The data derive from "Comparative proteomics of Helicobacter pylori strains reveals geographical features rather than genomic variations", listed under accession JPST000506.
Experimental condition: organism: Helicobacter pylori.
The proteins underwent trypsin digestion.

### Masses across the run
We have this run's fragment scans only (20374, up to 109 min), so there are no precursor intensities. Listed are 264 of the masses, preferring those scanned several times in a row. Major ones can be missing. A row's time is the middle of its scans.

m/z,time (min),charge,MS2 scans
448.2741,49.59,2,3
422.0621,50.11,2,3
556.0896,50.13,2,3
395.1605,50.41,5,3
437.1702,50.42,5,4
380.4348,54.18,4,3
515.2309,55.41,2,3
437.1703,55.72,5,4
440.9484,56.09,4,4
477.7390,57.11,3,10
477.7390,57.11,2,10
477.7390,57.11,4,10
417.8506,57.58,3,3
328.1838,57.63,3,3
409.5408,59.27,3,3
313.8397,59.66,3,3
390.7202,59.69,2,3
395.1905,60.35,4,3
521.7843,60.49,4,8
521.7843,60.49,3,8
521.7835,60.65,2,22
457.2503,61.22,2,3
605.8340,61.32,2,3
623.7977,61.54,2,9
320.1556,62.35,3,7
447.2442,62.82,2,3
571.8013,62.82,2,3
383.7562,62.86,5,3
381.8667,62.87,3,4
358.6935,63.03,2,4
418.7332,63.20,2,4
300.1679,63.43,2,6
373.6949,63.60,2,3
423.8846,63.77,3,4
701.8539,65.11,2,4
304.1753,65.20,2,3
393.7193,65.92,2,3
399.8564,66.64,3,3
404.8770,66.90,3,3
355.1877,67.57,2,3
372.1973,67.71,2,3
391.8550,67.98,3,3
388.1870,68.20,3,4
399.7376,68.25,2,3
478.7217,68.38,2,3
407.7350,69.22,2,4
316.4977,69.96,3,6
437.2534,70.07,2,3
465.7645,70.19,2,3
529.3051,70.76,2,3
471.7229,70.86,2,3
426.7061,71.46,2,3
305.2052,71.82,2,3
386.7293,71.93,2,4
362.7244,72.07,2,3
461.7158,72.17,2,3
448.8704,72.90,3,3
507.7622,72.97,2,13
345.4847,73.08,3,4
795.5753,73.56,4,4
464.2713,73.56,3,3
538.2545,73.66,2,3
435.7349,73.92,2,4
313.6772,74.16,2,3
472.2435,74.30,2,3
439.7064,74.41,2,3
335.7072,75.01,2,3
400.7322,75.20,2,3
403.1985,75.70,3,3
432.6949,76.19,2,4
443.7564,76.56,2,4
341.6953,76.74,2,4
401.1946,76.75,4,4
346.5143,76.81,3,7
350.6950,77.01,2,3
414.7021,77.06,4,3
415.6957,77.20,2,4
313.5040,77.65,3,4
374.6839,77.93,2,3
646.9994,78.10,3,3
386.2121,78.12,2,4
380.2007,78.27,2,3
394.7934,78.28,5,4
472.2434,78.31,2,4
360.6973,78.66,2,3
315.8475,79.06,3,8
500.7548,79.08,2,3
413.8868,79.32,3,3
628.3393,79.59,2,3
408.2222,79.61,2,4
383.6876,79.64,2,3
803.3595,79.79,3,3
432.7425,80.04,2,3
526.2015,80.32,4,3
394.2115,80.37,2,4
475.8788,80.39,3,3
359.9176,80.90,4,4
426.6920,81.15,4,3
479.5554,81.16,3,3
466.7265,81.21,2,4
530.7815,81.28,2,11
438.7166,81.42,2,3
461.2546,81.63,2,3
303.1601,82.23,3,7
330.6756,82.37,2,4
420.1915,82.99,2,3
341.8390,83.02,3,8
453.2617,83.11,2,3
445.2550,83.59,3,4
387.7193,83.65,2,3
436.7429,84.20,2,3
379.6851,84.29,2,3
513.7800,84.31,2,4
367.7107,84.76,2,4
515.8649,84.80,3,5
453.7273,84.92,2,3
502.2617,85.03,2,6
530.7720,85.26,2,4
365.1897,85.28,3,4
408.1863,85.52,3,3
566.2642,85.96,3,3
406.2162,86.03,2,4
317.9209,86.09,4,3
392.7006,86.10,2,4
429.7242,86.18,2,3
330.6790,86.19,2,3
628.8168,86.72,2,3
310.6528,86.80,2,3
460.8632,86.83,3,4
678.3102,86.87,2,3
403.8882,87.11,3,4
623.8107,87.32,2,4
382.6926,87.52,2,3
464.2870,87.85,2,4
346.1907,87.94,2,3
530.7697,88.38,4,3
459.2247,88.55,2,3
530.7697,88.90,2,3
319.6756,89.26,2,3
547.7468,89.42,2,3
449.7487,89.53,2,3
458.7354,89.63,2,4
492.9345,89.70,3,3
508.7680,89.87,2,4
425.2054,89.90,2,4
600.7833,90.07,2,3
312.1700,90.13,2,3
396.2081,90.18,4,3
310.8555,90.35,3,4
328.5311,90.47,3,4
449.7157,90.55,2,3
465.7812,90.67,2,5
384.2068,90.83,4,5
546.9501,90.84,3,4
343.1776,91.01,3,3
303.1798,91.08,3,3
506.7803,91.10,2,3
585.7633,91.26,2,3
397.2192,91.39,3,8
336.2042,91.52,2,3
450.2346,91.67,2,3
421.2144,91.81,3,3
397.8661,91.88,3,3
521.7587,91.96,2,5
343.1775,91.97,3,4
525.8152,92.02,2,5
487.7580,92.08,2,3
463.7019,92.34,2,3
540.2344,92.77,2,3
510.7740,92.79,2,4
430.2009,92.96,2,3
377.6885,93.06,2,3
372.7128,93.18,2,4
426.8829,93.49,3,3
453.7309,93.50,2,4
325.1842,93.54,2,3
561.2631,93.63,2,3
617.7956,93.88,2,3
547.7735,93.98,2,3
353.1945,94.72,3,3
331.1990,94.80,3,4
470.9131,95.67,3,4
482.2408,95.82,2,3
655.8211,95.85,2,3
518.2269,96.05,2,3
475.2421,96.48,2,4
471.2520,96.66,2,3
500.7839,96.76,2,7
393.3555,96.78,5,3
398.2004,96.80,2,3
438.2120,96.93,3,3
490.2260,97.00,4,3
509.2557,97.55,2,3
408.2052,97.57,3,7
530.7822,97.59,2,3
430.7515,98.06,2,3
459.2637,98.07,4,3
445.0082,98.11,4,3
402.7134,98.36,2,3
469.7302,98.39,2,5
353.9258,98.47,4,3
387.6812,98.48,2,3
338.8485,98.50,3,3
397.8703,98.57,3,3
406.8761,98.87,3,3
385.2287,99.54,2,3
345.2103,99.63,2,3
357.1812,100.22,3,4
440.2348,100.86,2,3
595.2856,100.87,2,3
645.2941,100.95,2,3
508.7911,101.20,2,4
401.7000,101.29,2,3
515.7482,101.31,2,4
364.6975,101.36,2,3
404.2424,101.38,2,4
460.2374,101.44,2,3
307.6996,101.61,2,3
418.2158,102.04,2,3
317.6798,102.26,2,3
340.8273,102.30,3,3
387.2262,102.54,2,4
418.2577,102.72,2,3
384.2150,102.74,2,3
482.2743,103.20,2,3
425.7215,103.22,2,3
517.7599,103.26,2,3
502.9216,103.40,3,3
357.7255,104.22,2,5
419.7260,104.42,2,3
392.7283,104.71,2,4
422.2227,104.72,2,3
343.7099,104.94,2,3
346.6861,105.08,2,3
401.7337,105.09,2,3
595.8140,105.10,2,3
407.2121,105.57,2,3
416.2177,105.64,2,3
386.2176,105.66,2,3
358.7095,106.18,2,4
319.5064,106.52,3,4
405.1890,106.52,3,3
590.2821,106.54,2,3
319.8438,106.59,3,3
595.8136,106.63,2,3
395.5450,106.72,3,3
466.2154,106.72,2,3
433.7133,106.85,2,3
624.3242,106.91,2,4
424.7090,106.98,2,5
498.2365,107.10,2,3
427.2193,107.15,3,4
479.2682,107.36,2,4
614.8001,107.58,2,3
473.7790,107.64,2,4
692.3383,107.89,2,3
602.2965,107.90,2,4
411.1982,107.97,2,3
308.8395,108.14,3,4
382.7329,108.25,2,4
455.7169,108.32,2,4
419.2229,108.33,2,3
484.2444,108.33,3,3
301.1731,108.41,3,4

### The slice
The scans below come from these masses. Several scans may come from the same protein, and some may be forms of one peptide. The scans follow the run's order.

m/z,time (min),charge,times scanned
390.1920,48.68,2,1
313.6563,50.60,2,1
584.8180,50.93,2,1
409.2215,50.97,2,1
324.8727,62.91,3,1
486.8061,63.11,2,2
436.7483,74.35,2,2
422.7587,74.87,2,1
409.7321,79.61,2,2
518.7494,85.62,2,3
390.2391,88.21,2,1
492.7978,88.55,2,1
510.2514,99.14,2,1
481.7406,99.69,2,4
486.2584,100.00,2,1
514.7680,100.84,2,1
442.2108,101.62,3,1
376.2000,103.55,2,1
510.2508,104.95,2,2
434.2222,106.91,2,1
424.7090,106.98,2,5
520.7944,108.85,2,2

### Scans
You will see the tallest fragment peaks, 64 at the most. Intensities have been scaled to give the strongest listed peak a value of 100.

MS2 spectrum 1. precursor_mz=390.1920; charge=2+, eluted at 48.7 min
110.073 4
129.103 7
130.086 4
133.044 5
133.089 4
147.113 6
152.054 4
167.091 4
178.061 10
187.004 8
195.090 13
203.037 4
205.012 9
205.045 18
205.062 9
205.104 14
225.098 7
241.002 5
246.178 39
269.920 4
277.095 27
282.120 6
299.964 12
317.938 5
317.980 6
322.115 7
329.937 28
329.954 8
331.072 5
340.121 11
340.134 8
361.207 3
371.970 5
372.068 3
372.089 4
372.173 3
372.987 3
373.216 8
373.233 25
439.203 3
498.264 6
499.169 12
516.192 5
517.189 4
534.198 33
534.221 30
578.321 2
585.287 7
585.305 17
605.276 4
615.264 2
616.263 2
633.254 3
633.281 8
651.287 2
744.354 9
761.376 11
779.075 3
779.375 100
Ion assignments: [(147.113, "y(1)+"), (246.178, "y(2)+"), (361.207, "y(3)+"), (498.264, "y(4)+"), (585.305, "y(5)+"), (195.090, "b(2)+"), (282.120, "b(3)+"), (534.198, "b(5)+"), (633.281, "b(6)+"), (129.103, "y(1)-H2O+"), (130.086, "y(1)-NH3+"), (516.192, "b(5)-H2O+"), (615.264, "b(6)-H2O+"), (167.091, "a(2)+"), (605.276, "a(6)+"), (779.375, "precursor+"), (110.073, "imm. H")]
Top candidate: GHSHDVK
Conf.: near certain

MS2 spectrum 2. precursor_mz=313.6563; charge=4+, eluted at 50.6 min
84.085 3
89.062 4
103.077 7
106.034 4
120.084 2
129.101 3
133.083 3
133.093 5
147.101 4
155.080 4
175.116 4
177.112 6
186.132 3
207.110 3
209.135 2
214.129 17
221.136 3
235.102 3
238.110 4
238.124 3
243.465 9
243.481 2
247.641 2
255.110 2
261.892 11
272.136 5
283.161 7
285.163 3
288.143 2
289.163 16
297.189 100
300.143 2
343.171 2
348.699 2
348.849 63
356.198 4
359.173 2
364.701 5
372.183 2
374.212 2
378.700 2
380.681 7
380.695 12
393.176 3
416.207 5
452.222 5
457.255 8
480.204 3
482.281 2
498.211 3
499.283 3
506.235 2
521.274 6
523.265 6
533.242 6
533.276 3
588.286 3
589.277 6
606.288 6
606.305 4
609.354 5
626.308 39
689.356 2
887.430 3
Ion assignments: nothing assigned
Top candidate: no confident match

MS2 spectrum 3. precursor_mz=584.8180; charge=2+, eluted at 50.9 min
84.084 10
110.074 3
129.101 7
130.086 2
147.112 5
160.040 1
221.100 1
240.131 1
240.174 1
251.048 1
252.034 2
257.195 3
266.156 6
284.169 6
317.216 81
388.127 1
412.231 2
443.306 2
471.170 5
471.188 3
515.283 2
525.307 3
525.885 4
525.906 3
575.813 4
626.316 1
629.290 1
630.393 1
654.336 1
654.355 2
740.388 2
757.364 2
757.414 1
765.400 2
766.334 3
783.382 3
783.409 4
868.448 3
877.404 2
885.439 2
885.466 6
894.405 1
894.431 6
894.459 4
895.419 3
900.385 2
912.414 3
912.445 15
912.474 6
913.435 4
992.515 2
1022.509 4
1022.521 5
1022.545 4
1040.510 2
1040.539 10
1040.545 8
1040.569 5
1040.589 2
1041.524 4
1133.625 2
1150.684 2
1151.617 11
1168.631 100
Ion assignments: [(147.112, "y(1)+"), (284.169, "y(2)+"), (412.231, "y(3)+"), (525.307, "y(4)+"), (654.355, "y(5)+"), (783.409, "y(6)+"), (912.445, "y(7)+"), (1040.539, "y(8)+"), (257.195, "b(2)+"), (515.283, "b(4)+"), (757.414, "b(6)+"), (885.466, "b(7)+"), (1022.521, "b(8)+"), (129.101, "y(1)-H2O+"), (130.086, "y(1)-NH3+"), (765.400, "y(6)-H2O+"), (894.431, "y(7)-H2O+"), (895.419, "y(7)-NH3+"), (240.174, "b(2)-NH3+"), (626.316, "b(5)-H2O+"), (740.388, "b(6)-NH3+"), (868.448, "b(7)-NH3+"), (575.813, "precursor-H2O++"), (1168.631, "precursor+"), (110.074, "imm. H")]
Top candidate: KKEEELQHK
Conf.: near certain

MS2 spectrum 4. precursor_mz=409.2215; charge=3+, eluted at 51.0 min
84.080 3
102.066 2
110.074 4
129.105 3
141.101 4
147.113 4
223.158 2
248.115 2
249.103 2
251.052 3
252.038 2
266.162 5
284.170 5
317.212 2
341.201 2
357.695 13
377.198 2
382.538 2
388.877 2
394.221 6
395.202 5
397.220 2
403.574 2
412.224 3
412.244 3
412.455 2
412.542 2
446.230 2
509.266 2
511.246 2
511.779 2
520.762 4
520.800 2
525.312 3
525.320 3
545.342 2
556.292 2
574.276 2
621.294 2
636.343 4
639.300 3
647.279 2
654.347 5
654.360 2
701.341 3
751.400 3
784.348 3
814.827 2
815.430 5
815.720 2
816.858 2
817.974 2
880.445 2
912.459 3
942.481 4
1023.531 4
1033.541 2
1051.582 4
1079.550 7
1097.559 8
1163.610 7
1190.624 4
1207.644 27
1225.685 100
Ion assignments: [(147.113, "y(1)+"), (284.170, "y(2)+"), (412.224, "y(3)+"), (525.312, "y(4)+"), (654.360, "y(5)+"), (912.459, "y(7)+"), (520.762, "y(8)++"), (701.341, "b(5)+"), (942.481, "b(7)+"), (1079.550, "b(8)+"), (266.162, "y(2)-H2O+"), (394.221, "y(3)-H2O+"), (395.202, "y(3)-NH3+"), (636.343, "y(5)-H2O+"), (84.080, "imm. K-NH3")]
Top candidate: [Carbamidomethyl]-KKEEELQHK
Conf.: long shot
Not ruled out: KK[Carbamidomethyl]EEELQHK (long shot); KKE[Carbamidomethyl]EELQHK (long shot); KKEE[Carbamidomethyl]ELQHK (long shot)
Localization is not certain.

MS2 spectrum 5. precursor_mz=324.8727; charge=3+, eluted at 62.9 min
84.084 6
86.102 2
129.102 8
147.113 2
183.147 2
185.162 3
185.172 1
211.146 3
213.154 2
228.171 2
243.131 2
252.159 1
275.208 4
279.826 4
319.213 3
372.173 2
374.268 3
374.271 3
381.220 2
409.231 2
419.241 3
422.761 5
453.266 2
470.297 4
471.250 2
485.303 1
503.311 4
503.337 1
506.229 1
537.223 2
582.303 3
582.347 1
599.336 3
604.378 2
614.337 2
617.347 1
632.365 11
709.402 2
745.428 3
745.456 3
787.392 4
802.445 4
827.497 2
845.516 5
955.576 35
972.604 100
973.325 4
Ion assignments: [(147.113, "y(1)+"), (275.208, "y(2)+"), (374.271, "y(3)+"), (503.311, "y(4)+"), (252.159, "y(4)++"), (632.365, "y(5)+"), (745.456, "y(6)+"), (422.761, "y(7)++"), (228.171, "b(2)+"), (470.297, "b(4)+"), (599.336, "b(5)+"), (129.102, "y(1)-H2O+"), (485.303, "y(4)-H2O+"), (827.497, "y(7)-NH3+"), (211.146, "b(2)-NH3+"), (453.266, "b(4)-NH3+"), (582.303, "b(5)-NH3+"), (972.604, "precursor+")]
Top candidate: KVIEEVKK
Conf.: near certain

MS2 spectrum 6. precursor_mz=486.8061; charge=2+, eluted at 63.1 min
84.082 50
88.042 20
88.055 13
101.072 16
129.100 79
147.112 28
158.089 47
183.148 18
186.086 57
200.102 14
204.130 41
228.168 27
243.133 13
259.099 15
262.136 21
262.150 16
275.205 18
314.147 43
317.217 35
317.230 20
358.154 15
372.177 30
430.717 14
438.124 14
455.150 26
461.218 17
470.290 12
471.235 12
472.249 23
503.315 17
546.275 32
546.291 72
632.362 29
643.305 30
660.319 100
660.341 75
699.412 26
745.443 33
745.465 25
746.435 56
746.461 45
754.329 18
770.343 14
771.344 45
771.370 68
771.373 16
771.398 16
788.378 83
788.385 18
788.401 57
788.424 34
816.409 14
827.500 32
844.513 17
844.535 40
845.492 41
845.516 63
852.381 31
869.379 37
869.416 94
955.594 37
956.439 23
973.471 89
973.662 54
Same neutral mass as scan 5, in a different charge state and at about the same time. Recurring here: that scan's b(2)+, b(4)+, y(1)+, y(2)+, y(4)+, y(5)+ and y(6)+.
Ion assignments: [(147.112, "y(1)+"), (275.205, "y(2)+"), (503.315, "y(4)+"), (632.362, "y(5)+"), (745.443, "y(6)+"), (844.513, "y(7)+"), (228.168, "b(2)+"), (470.290, "b(4)+"), (129.100, "y(1)-H2O+")]
Top candidate: KVIEEVKK
Conf.: very likely

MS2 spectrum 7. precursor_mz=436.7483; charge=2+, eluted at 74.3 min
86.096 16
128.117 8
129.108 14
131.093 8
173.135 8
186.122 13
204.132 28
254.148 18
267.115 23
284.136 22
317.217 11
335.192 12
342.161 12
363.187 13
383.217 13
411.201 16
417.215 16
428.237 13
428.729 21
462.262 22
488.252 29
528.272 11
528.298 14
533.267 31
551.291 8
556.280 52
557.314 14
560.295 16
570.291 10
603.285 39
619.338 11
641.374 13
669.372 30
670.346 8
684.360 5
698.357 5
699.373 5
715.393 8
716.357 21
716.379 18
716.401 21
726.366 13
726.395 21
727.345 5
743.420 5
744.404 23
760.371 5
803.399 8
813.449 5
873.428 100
Ion assignments: [(204.132, "y(2)+"), (317.217, "y(3)+"), (560.295, "y(5)+"), (716.401, "y(7)+"), (556.280, "b(5)+"), (669.372, "b(6)+"), (335.192, "b(6)++"), (726.395, "b(7)+"), (186.122, "y(2)-H2O+"), (641.374, "y(6)-H2O+"), (699.373, "y(7)-NH3+"), (428.237, "precursor-NH3++"), (86.096, "imm. L/I")]
Top candidate: RGVNELGK
Conf.: toss-up

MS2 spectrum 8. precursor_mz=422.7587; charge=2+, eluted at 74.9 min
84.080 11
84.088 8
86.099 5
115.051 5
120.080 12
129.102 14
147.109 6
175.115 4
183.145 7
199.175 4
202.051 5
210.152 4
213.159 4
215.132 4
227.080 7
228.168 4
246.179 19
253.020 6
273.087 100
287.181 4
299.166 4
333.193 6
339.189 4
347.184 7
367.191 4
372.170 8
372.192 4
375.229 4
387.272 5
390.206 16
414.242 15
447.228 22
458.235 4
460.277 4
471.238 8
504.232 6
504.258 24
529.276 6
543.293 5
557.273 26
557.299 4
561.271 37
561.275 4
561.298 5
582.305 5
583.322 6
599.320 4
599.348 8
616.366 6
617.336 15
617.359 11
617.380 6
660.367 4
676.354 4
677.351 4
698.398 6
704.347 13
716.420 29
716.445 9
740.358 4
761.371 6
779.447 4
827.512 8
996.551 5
Against scan 5, the neutral mass is about 128.09 Da lighter. Shared peaks include that scan's b(2)+ and b(5)+. Moved by the same mass: that scan's y(3)+ to 246.179 (y(2)+ here), y(6)+ to 617.359 (y(5)+ here).
Ion assignments: [(246.179, "y(2)+"), (375.229, "y(3)+"), (504.258, "y(4)+"), (617.359, "y(5)+"), (716.420, "y(6)+"), (228.168, "b(2)+"), (599.348, "b(5)+"), (698.398, "b(6)+"), (129.102, "y(1)-H2O+"), (582.305, "b(5)-NH3+"), (414.242, "precursor-NH3++"), (84.080, "imm. K-NH3"), (86.099, "imm. L/I")]
Top candidate: KVIEEVK
Conf.: near certain

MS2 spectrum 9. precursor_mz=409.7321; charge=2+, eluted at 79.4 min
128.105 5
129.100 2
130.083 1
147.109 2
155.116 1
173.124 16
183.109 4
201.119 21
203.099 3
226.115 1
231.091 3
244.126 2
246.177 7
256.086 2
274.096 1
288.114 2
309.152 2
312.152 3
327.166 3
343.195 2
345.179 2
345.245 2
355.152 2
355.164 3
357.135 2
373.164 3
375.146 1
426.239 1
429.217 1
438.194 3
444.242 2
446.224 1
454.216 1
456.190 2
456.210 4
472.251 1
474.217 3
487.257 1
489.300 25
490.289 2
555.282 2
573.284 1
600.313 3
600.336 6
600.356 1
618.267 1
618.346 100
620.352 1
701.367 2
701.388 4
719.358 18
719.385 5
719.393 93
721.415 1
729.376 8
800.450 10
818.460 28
Ion assignments: [(147.109, "y(1)+"), (246.177, "y(2)+"), (345.245, "y(3)+"), (489.300, "y(5)+"), (618.346, "y(6)+"), (719.393, "y(7)+"), (201.119, "b(2)+"), (474.217, "b(5)+"), (573.284, "b(6)+"), (129.100, "y(1)-H2O+"), (130.083, "y(1)-NH3+"), (600.336, "y(6)-H2O+"), (701.388, "y(7)-H2O+"), (183.109, "b(2)-H2O+"), (312.152, "b(3)-H2O+"), (456.210, "b(5)-H2O+"), (555.282, "b(6)-H2O+"), (173.124, "a(2)+"), (446.224, "a(5)+"), (818.460, "precursor+"), (226.115, "internal GSV-H2O"), (244.126, "internal GSV"), (343.195, "internal GSVV"), (375.146, "internal TEGS")]
Top candidate: VTEGSVVK
Conf.: near certain

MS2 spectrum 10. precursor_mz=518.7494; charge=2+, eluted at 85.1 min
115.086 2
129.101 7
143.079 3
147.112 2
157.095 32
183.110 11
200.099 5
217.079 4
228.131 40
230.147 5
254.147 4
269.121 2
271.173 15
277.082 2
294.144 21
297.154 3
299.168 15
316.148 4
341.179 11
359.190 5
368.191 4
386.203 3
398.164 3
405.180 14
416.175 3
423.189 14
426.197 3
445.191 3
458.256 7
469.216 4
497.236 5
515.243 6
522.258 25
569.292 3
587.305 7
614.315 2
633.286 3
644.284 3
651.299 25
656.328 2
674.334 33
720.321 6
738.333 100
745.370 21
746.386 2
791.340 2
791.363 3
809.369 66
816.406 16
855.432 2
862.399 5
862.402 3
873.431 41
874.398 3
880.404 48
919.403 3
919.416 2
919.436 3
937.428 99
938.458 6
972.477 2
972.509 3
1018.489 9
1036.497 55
Ion assignments: [(147.112, "y(1)+"), (294.144, "y(2)+"), (423.189, "y(3)+"), (522.258, "y(4)+"), (651.299, "y(5)+"), (738.333, "y(6)+"), (809.369, "y(7)+"), (880.404, "y(8)+"), (937.428, "y(9)+"), (469.216, "y(9)++"), (157.095, "b(2)+"), (228.131, "b(3)+"), (299.168, "b(4)+"), (386.203, "b(5)+"), (515.243, "b(6)+"), (614.315, "b(7)+"), (230.147, "y(2)-CH4SO+"), (359.190, "y(3)-CH4SO+"), (405.180, "y(3)-H2O+"), (458.256, "y(4)-CH4SO+"), (587.305, "y(5)-CH4SO+"), (633.286, "y(5)-H2O+"), (674.334, "y(6)-CH4SO+"), (720.321, "y(6)-H2O+"), (745.370, "y(7)-CH4SO+"), (791.363, "y(7)-H2O+"), (816.406, "y(8)-CH4SO+"), (862.399, "y(8)-H2O+"), (873.431, "y(9)-CH4SO+"), (919.416, "y(9)-H2O+"), (368.191, "b(5)-H2O+"), (497.236, "b(6)-H2O+"), (129.101, "a(2)+"), (271.173, "a(4)+"), (1036.497, "precursor+"), (115.086, "internal AA-CO"), (143.079, "internal AA"), (217.079, "internal SE"), (277.082, "internal EM[Oxidation]"), (316.148, "internal SEV"), (445.191, "internal SEVE")]
Top candidate: VGAASEVEM[Oxidation]K
Conf.: near certain

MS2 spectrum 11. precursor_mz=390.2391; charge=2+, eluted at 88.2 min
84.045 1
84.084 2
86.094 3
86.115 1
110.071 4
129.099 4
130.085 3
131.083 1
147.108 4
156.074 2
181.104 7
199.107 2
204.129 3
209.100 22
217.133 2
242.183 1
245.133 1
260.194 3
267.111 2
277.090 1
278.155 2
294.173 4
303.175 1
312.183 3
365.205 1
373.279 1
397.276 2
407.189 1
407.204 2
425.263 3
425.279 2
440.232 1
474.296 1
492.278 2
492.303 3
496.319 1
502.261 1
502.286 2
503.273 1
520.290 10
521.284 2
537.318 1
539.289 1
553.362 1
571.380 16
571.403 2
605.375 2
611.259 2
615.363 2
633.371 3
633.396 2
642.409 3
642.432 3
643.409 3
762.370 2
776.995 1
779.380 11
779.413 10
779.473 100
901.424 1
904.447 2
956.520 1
Ion assignments: [(260.194, "y(2)+"), (373.279, "y(3)+"), (571.380, "y(5)+"), (642.409, "y(6)+"), (209.100, "b(2)+"), (407.204, "b(4)+"), (520.290, "b(5)+"), (633.371, "b(6)+"), (130.085, "y(1)-NH3+"), (553.362, "y(5)-H2O+"), (502.286, "b(5)-H2O+"), (615.363, "b(6)-H2O+"), (605.375, "a(6)+"), (779.473, "precursor+"), (86.094, "imm. L/I"), (110.071, "imm. H")]
Top candidate: HAPTILK
Conf.: near certain

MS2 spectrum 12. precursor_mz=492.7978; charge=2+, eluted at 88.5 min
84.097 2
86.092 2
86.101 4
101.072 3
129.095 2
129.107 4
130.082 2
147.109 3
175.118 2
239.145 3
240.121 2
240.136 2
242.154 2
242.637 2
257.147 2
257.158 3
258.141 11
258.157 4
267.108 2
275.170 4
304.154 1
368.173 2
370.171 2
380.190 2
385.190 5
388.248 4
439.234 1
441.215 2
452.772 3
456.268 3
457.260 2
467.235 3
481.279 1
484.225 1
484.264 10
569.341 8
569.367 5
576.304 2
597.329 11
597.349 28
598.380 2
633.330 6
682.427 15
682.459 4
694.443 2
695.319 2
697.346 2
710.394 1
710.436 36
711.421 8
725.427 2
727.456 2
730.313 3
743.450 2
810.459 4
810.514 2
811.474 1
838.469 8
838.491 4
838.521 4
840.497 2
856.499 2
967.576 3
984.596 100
Ion assignments: [(275.170, "y(2)+"), (388.248, "y(3)+"), (385.190, "b(3)+"), (484.264, "b(4)+"), (242.637, "b(4)++"), (597.349, "b(5)+"), (710.436, "b(6)+"), (838.491, "b(7)+"), (258.141, "y(2)-NH3+"), (368.173, "b(3)-NH3+"), (467.235, "b(4)-NH3+"), (456.268, "a(4)+"), (984.596, "precursor+"), (101.072, "imm. Q")]
Top candidate: [Carbamidomethyl]-GRNVLIQK
Conf.: toss-up

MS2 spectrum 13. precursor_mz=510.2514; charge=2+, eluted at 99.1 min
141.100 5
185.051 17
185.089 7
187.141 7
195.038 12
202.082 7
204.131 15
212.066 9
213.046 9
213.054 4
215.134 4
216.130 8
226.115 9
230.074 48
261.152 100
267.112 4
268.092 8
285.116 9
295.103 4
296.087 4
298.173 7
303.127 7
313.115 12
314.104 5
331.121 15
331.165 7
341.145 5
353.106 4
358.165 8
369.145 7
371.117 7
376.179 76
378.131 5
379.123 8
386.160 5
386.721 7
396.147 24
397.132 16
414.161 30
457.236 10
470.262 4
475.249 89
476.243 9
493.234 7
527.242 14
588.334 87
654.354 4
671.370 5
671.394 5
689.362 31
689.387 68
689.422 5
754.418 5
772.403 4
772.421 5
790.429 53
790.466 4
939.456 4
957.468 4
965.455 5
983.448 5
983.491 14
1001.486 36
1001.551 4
Ion assignments: [(204.131, "y(1)+"), (261.152, "y(2)+"), (376.179, "y(3)+"), (475.249, "y(4)+"), (588.334, "y(5)+"), (689.387, "y(6)+"), (790.429, "y(7)+"), (230.074, "b(2)+"), (331.121, "b(3)+"), (358.165, "y(3)-H2O+"), (457.236, "y(4)-H2O+"), (671.370, "y(6)-H2O+"), (772.421, "y(7)-H2O+"), (386.721, "y(7)-H2O++"), (212.066, "b(2)-H2O+"), (213.054, "b(2)-NH3+"), (313.115, "b(3)-H2O+"), (314.104, "b(3)-NH3+"), (414.161, "b(4)-H2O+"), (527.242, "b(5)-H2O+"), (202.082, "a(2)+"), (303.127, "a(3)+")]
Top candidate: DNTTIVDGK[Carbamidomethyl]
Conf.: toss-up
Not ruled out: DNTTIVD[Carbamidomethyl]GK (long shot)
Localization is not certain.

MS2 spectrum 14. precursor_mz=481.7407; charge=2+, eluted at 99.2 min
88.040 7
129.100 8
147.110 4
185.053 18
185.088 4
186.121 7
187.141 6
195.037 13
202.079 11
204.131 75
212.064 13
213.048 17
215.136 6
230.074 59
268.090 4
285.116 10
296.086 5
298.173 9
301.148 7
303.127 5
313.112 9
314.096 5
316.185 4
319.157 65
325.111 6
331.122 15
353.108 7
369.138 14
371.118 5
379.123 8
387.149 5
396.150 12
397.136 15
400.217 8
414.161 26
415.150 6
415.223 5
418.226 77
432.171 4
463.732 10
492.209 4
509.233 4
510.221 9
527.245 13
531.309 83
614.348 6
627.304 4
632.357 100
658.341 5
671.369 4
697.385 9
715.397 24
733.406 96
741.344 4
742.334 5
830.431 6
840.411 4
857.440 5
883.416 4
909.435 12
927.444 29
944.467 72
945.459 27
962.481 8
Ion assignments: [(147.110, "y(1)+"), (204.131, "y(2)+"), (319.157, "y(3)+"), (418.226, "y(4)+"), (531.309, "y(5)+"), (632.357, "y(6)+"), (733.406, "y(7)+"), (230.074, "b(2)+"), (331.122, "b(3)+"), (432.171, "b(4)+"), (129.100, "y(1)-H2O+"), (186.121, "y(2)-H2O+"), (301.148, "y(3)-H2O+"), (400.217, "y(4)-H2O+"), (614.348, "y(6)-H2O+"), (715.397, "y(7)-H2O+"), (830.431, "y(8)-NH3+"), (415.223, "y(8)-H2O++"), (212.064, "b(2)-H2O+"), (213.048, "b(2)-NH3+"), (313.112, "b(3)-H2O+"), (314.096, "b(3)-NH3+"), (414.161, "b(4)-H2O+"), (415.150, "b(4)-NH3+"), (527.245, "b(5)-H2O+"), (627.304, "b(6)-NH3+"), (741.344, "b(7)-H2O+"), (742.334, "b(7)-NH3+"), (88.040, "a(1)+"), (202.079, "a(2)+"), (303.127, "a(3)+"), (187.141, "internal TI-CO"), (215.136, "internal TI"), (298.173, "internal TTI-H2O"), (316.185, "internal TTI")]
Top candidate: DNTTIVDGK
Conf.: near certain

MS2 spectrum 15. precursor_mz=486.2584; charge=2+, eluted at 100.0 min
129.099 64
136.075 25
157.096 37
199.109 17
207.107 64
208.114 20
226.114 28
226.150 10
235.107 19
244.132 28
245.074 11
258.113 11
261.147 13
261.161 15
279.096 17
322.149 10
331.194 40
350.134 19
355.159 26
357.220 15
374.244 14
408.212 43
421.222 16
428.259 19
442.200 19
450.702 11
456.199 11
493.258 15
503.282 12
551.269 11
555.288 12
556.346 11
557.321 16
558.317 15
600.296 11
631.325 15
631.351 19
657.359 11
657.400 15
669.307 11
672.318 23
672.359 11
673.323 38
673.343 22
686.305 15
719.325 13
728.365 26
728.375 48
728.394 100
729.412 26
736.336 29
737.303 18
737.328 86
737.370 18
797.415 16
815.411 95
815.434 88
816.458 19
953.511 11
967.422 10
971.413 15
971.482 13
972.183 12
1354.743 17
Ion assignments: [(261.161, "y(2)+"), (374.244, "y(3)+"), (503.282, "y(4)+"), (631.351, "y(5)+"), (728.394, "y(6)+"), (815.434, "y(7)+"), (408.212, "y(7)++"), (157.096, "b(2)+"), (244.132, "b(3)+"), (357.220, "y(3)-NH3+"), (797.415, "y(7)-H2O+")]
Top candidate: GVSPQEINK
Conf.: near certain

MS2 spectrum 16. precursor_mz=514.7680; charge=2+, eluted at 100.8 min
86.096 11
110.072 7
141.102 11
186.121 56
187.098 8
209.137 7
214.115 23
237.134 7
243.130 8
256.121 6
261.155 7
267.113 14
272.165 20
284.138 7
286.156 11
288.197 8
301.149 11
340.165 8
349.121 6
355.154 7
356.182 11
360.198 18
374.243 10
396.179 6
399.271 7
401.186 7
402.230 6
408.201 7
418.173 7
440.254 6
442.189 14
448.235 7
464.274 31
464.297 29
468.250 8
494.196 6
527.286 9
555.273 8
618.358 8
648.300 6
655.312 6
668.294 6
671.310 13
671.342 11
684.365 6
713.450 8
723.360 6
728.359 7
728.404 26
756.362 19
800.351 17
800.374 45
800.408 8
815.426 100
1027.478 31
Ion assignments: nothing assigned
Top candidate: unidentified

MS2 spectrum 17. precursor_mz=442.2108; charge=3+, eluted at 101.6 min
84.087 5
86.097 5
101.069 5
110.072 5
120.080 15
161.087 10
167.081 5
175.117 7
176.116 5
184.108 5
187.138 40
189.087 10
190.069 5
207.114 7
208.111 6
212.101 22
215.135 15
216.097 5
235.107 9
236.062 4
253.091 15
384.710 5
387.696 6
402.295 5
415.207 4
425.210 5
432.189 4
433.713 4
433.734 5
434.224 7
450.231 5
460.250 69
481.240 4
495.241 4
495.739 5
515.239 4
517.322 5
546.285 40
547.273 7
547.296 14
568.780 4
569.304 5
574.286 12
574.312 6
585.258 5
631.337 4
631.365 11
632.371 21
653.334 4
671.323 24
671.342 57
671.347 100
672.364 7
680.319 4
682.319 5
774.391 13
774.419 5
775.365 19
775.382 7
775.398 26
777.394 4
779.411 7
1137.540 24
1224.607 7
Ion assignments: [(175.117, "y(1)+"), (546.285, "y(4)+"), (774.391, "y(6)+"), (387.696, "y(6)++"), (495.241, "y(8)++"), (568.780, "y(9)++"), (189.087, "b(2)+"), (110.072, "imm. H"), (120.080, "imm. F")]
Top candidate: TSFSQPMPHHR
Conf.: very likely

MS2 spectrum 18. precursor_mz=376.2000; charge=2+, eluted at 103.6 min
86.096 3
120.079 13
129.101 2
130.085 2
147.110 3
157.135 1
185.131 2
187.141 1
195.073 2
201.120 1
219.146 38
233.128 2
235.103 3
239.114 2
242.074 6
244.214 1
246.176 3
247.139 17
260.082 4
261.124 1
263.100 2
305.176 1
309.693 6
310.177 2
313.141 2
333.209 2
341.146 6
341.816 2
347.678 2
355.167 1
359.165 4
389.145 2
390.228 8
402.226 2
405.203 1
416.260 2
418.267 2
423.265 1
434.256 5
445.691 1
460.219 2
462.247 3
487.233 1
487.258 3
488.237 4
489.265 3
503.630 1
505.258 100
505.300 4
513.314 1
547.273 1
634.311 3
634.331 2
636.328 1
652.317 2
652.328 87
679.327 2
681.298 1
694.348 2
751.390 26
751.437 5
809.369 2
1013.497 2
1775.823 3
Ion assignments: [(147.110, "y(1)+"), (246.176, "y(2)+"), (333.209, "y(3)+"), (390.228, "y(4)+"), (505.258, "y(5)+"), (652.328, "y(6)+"), (247.139, "b(2)+"), (129.101, "y(1)-H2O+"), (130.085, "y(1)-NH3+"), (488.237, "y(5)-NH3+"), (634.311, "y(6)-H2O+"), (219.146, "a(2)+"), (751.390, "precursor+"), (235.103, "internal FN[Deamidated]-CO"), (242.074, "internal N[Deamidated]GS-H2O"), (260.082, "internal N[Deamidated]GS"), (263.100, "internal FN[Deamidated]"), (120.079, "imm. F")]
Top candidate: VFN[Deamidated]GSVK
Conf.: near certain

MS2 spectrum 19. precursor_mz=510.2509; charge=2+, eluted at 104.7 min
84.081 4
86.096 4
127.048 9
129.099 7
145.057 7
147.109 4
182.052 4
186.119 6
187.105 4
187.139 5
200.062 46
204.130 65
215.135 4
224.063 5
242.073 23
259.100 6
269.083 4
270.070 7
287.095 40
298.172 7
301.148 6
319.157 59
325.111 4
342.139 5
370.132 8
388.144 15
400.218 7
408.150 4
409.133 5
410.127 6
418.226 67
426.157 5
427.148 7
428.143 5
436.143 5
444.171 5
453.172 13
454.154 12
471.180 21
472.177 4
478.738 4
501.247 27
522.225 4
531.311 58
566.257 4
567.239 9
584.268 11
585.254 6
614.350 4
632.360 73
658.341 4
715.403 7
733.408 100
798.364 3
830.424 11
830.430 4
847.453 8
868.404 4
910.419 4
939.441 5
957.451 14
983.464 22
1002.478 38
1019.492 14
Compared with scan 14, the neutral mass is about 57.02 Da heavier. Shared peaks include that scan's y(2)+, y(3)+, y(4)+, y(5)+, y(6)+ and y(7)+. Shifted by that mass: that scan's b(2)+ to 287.095, b(3)+ to 388.144.
Ion assignments: [(204.130, "y(2)+"), (319.157, "y(3)+"), (418.226, "y(4)+"), (531.311, "y(5)+"), (632.360, "y(6)+"), (733.408, "y(7)+"), (847.453, "y(8)+"), (287.095, "b(2)+"), (388.144, "b(3)+"), (187.105, "y(2)-NH3+"), (301.148, "y(3)-H2O+"), (400.218, "y(4)-H2O+"), (614.350, "y(6)-H2O+"), (715.403, "y(7)-H2O+"), (830.424, "y(8)-NH3+"), (269.083, "b(2)-H2O+"), (270.070, "b(2)-NH3+"), (370.132, "b(3)-H2O+"), (471.180, "b(4)-H2O+"), (584.268, "b(5)-H2O+"), (585.254, "b(5)-NH3+"), (798.364, "b(7)-H2O+"), (145.057, "a(1)+"), (259.100, "a(2)+"), (501.247, "precursor-H2O++"), (1019.492, "precursor+"), (84.081, "imm. K-NH3"), (86.096, "imm. L/I")]
Top candidate: [Carbamidomethyl]-DNTTIVDGK
Conf.: likely
Not ruled out: D[Carbamidomethyl]NTTIVDGK (long shot)
Localization is not certain.

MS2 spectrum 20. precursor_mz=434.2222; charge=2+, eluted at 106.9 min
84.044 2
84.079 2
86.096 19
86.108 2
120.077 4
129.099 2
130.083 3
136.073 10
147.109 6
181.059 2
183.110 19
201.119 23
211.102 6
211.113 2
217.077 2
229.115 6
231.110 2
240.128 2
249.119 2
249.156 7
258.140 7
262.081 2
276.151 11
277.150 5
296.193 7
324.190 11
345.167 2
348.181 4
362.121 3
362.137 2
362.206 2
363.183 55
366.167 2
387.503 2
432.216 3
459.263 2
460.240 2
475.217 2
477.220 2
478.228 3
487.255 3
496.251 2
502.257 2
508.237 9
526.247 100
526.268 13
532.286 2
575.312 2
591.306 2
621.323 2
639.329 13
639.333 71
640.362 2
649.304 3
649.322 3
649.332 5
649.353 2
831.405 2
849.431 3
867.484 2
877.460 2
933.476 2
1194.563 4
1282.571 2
Ion assignments: [(147.109, "y(1)+"), (276.151, "y(2)+"), (363.183, "y(3)+"), (526.247, "y(4)+"), (639.333, "y(5)+"), (229.115, "b(2)+"), (129.099, "y(1)-H2O+"), (130.083, "y(1)-NH3+"), (258.140, "y(2)-H2O+"), (345.167, "y(3)-H2O+"), (508.237, "y(4)-H2O+"), (621.323, "y(5)-H2O+"), (211.102, "b(2)-H2O+"), (324.190, "b(3)-H2O+"), (487.255, "b(4)-H2O+"), (201.119, "a(2)+"), (249.156, "internal IY-CO"), (277.150, "internal IY"), (84.044, "imm. E-H2O"), (84.079, "imm. K-NH3"), (86.096, "imm. L/I"), (136.073, "imm. Y")]
Top candidate: EVIYSEK
Conf.: near certain

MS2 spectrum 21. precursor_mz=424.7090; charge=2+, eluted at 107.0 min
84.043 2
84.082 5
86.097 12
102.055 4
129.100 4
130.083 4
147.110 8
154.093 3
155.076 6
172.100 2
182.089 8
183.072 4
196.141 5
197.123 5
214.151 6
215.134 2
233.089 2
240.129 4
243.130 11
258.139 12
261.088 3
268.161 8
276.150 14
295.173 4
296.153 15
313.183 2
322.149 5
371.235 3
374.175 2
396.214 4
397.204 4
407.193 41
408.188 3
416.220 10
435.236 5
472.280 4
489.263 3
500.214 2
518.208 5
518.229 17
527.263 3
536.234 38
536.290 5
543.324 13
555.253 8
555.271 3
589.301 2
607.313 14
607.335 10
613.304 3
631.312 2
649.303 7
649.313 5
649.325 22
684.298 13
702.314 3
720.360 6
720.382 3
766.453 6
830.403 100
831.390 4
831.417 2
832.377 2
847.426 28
Ion assignments: [(147.110, "y(1)+"), (276.150, "y(2)+"), (407.193, "y(3)+"), (536.234, "y(4)+"), (649.325, "y(5)+"), (720.360, "y(6)+"), (313.183, "b(3)+"), (702.314, "b(6)+"), (129.100, "y(1)-H2O+"), (130.083, "y(1)-NH3+"), (258.139, "y(2)-H2O+"), (518.229, "y(4)-H2O+"), (631.312, "y(5)-H2O+"), (182.089, "b(2)-H2O+"), (183.072, "b(2)-NH3+"), (295.173, "b(3)-H2O+"), (296.153, "b(3)-NH3+"), (555.253, "b(5)-H2O+"), (684.298, "b(6)-H2O+"), (84.043, "imm. E-H2O"), (86.097, "imm. L/I"), (102.055, "imm. E")]
Top candidate: QALEMEK
Conf.: near certain

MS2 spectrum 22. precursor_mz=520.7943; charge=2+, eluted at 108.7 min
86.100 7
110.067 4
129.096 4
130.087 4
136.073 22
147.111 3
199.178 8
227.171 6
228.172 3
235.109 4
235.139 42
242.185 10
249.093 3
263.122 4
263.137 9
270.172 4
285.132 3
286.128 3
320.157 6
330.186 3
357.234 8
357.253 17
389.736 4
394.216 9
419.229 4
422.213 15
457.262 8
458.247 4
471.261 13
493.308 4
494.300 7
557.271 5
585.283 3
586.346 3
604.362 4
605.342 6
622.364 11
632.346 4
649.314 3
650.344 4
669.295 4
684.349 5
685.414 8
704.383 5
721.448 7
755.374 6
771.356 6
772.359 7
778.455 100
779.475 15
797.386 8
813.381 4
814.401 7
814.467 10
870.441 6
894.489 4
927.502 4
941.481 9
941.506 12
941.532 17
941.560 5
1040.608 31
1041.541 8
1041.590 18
Ion assignments: [(147.111, "y(1)+"), (357.253, "y(3)+"), (494.300, "y(4)+"), (622.364, "y(5)+"), (721.448, "y(6)+"), (778.455, "y(7)+"), (389.736, "y(7)++"), (941.532, "y(8)+"), (471.261, "y(8)++"), (263.137, "b(2)+"), (320.157, "b(3)+"), (419.229, "b(4)+"), (684.349, "b(6)+"), (894.489, "b(8)+"), (130.087, "y(1)-NH3+"), (242.185, "y(2)-H2O+"), (605.342, "y(5)-NH3+"), (235.139, "a(2)+"), (422.213, "internal GVQH"), (136.073, "imm. Y")]
Top candidate: VYGVQHPIK
Conf.: near certain

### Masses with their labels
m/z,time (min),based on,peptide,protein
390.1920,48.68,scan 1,GHSHDVK,groEL
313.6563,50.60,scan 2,unassigned,-
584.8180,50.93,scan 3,KKEEELQHK,a variant or close relative of clpB
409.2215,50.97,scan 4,[Carbamidomethyl]-KKEEELQHK (only a guess),"a variant or close relative of clpB, if the peptide is right"
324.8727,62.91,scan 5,KVIEEVKK,clpB
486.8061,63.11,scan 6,KVIEEVKK,clpB
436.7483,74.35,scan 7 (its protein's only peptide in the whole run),RGVNELGK (only a guess),"Uncharacterized protein (A0AAN1K0H1), if the peptide is right (rests on one peptide)"
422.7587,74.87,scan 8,KVIEEVK,clpB
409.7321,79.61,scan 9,VTEGSVVK,hefB
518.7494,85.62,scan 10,VGAASEVEM[Oxidation]K,groEL
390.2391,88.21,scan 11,HAPTILK,mannose-1-phosphate guanylyltransferase (A0AAE7TRU3)
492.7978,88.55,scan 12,[Carbamidomethyl]-GRNVLIQK (only a guess),"groEL, if the peptide is right"
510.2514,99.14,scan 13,DNTTIVDGK[Carbamidomethyl] (only a guess),"groEL, if the peptide is right"
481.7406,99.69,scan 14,DNTTIVDGK,groEL
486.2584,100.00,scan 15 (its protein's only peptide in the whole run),GVSPQEINK,Outer membrane beta-barrel protein (A0ABD7CB85) (rests on one peptide)
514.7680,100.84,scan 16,unassigned,-
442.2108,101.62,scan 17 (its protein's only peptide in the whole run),TSFSQPMPHHR,a variant or close relative of Alanine--glyoxylate aminotransferase family protein (A0ABD7CCR2) (rests on one peptide)
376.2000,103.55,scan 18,VFN[Deamidated]GSVK,bipA
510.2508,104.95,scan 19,[Carbamidomethyl]-DNTTIVDGK (site uncertain),groEL
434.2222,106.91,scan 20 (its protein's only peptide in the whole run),EVIYSEK,Flagellar motor switch protein FliM (A0A2A6SFG7) (rests on one peptide)
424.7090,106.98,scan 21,QALEMEK,clpB
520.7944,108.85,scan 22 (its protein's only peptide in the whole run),VYGVQHPIK,nrdB (rests on one peptide)

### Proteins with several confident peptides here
- Scans 1, 10, 14 and 19: 3 peptides of Chaperonin GroEL (groEL, P42383). These scans cover residues 327-342 and 380-389 of its 546 residues. Scans 12 and 13 may belong here too.
- Scans 3, 5, 6, 8 and 21: 4 peptides of Chaperone protein ClpB (clpB, P71404) or of its close relatives. Scan 4 may belong here too.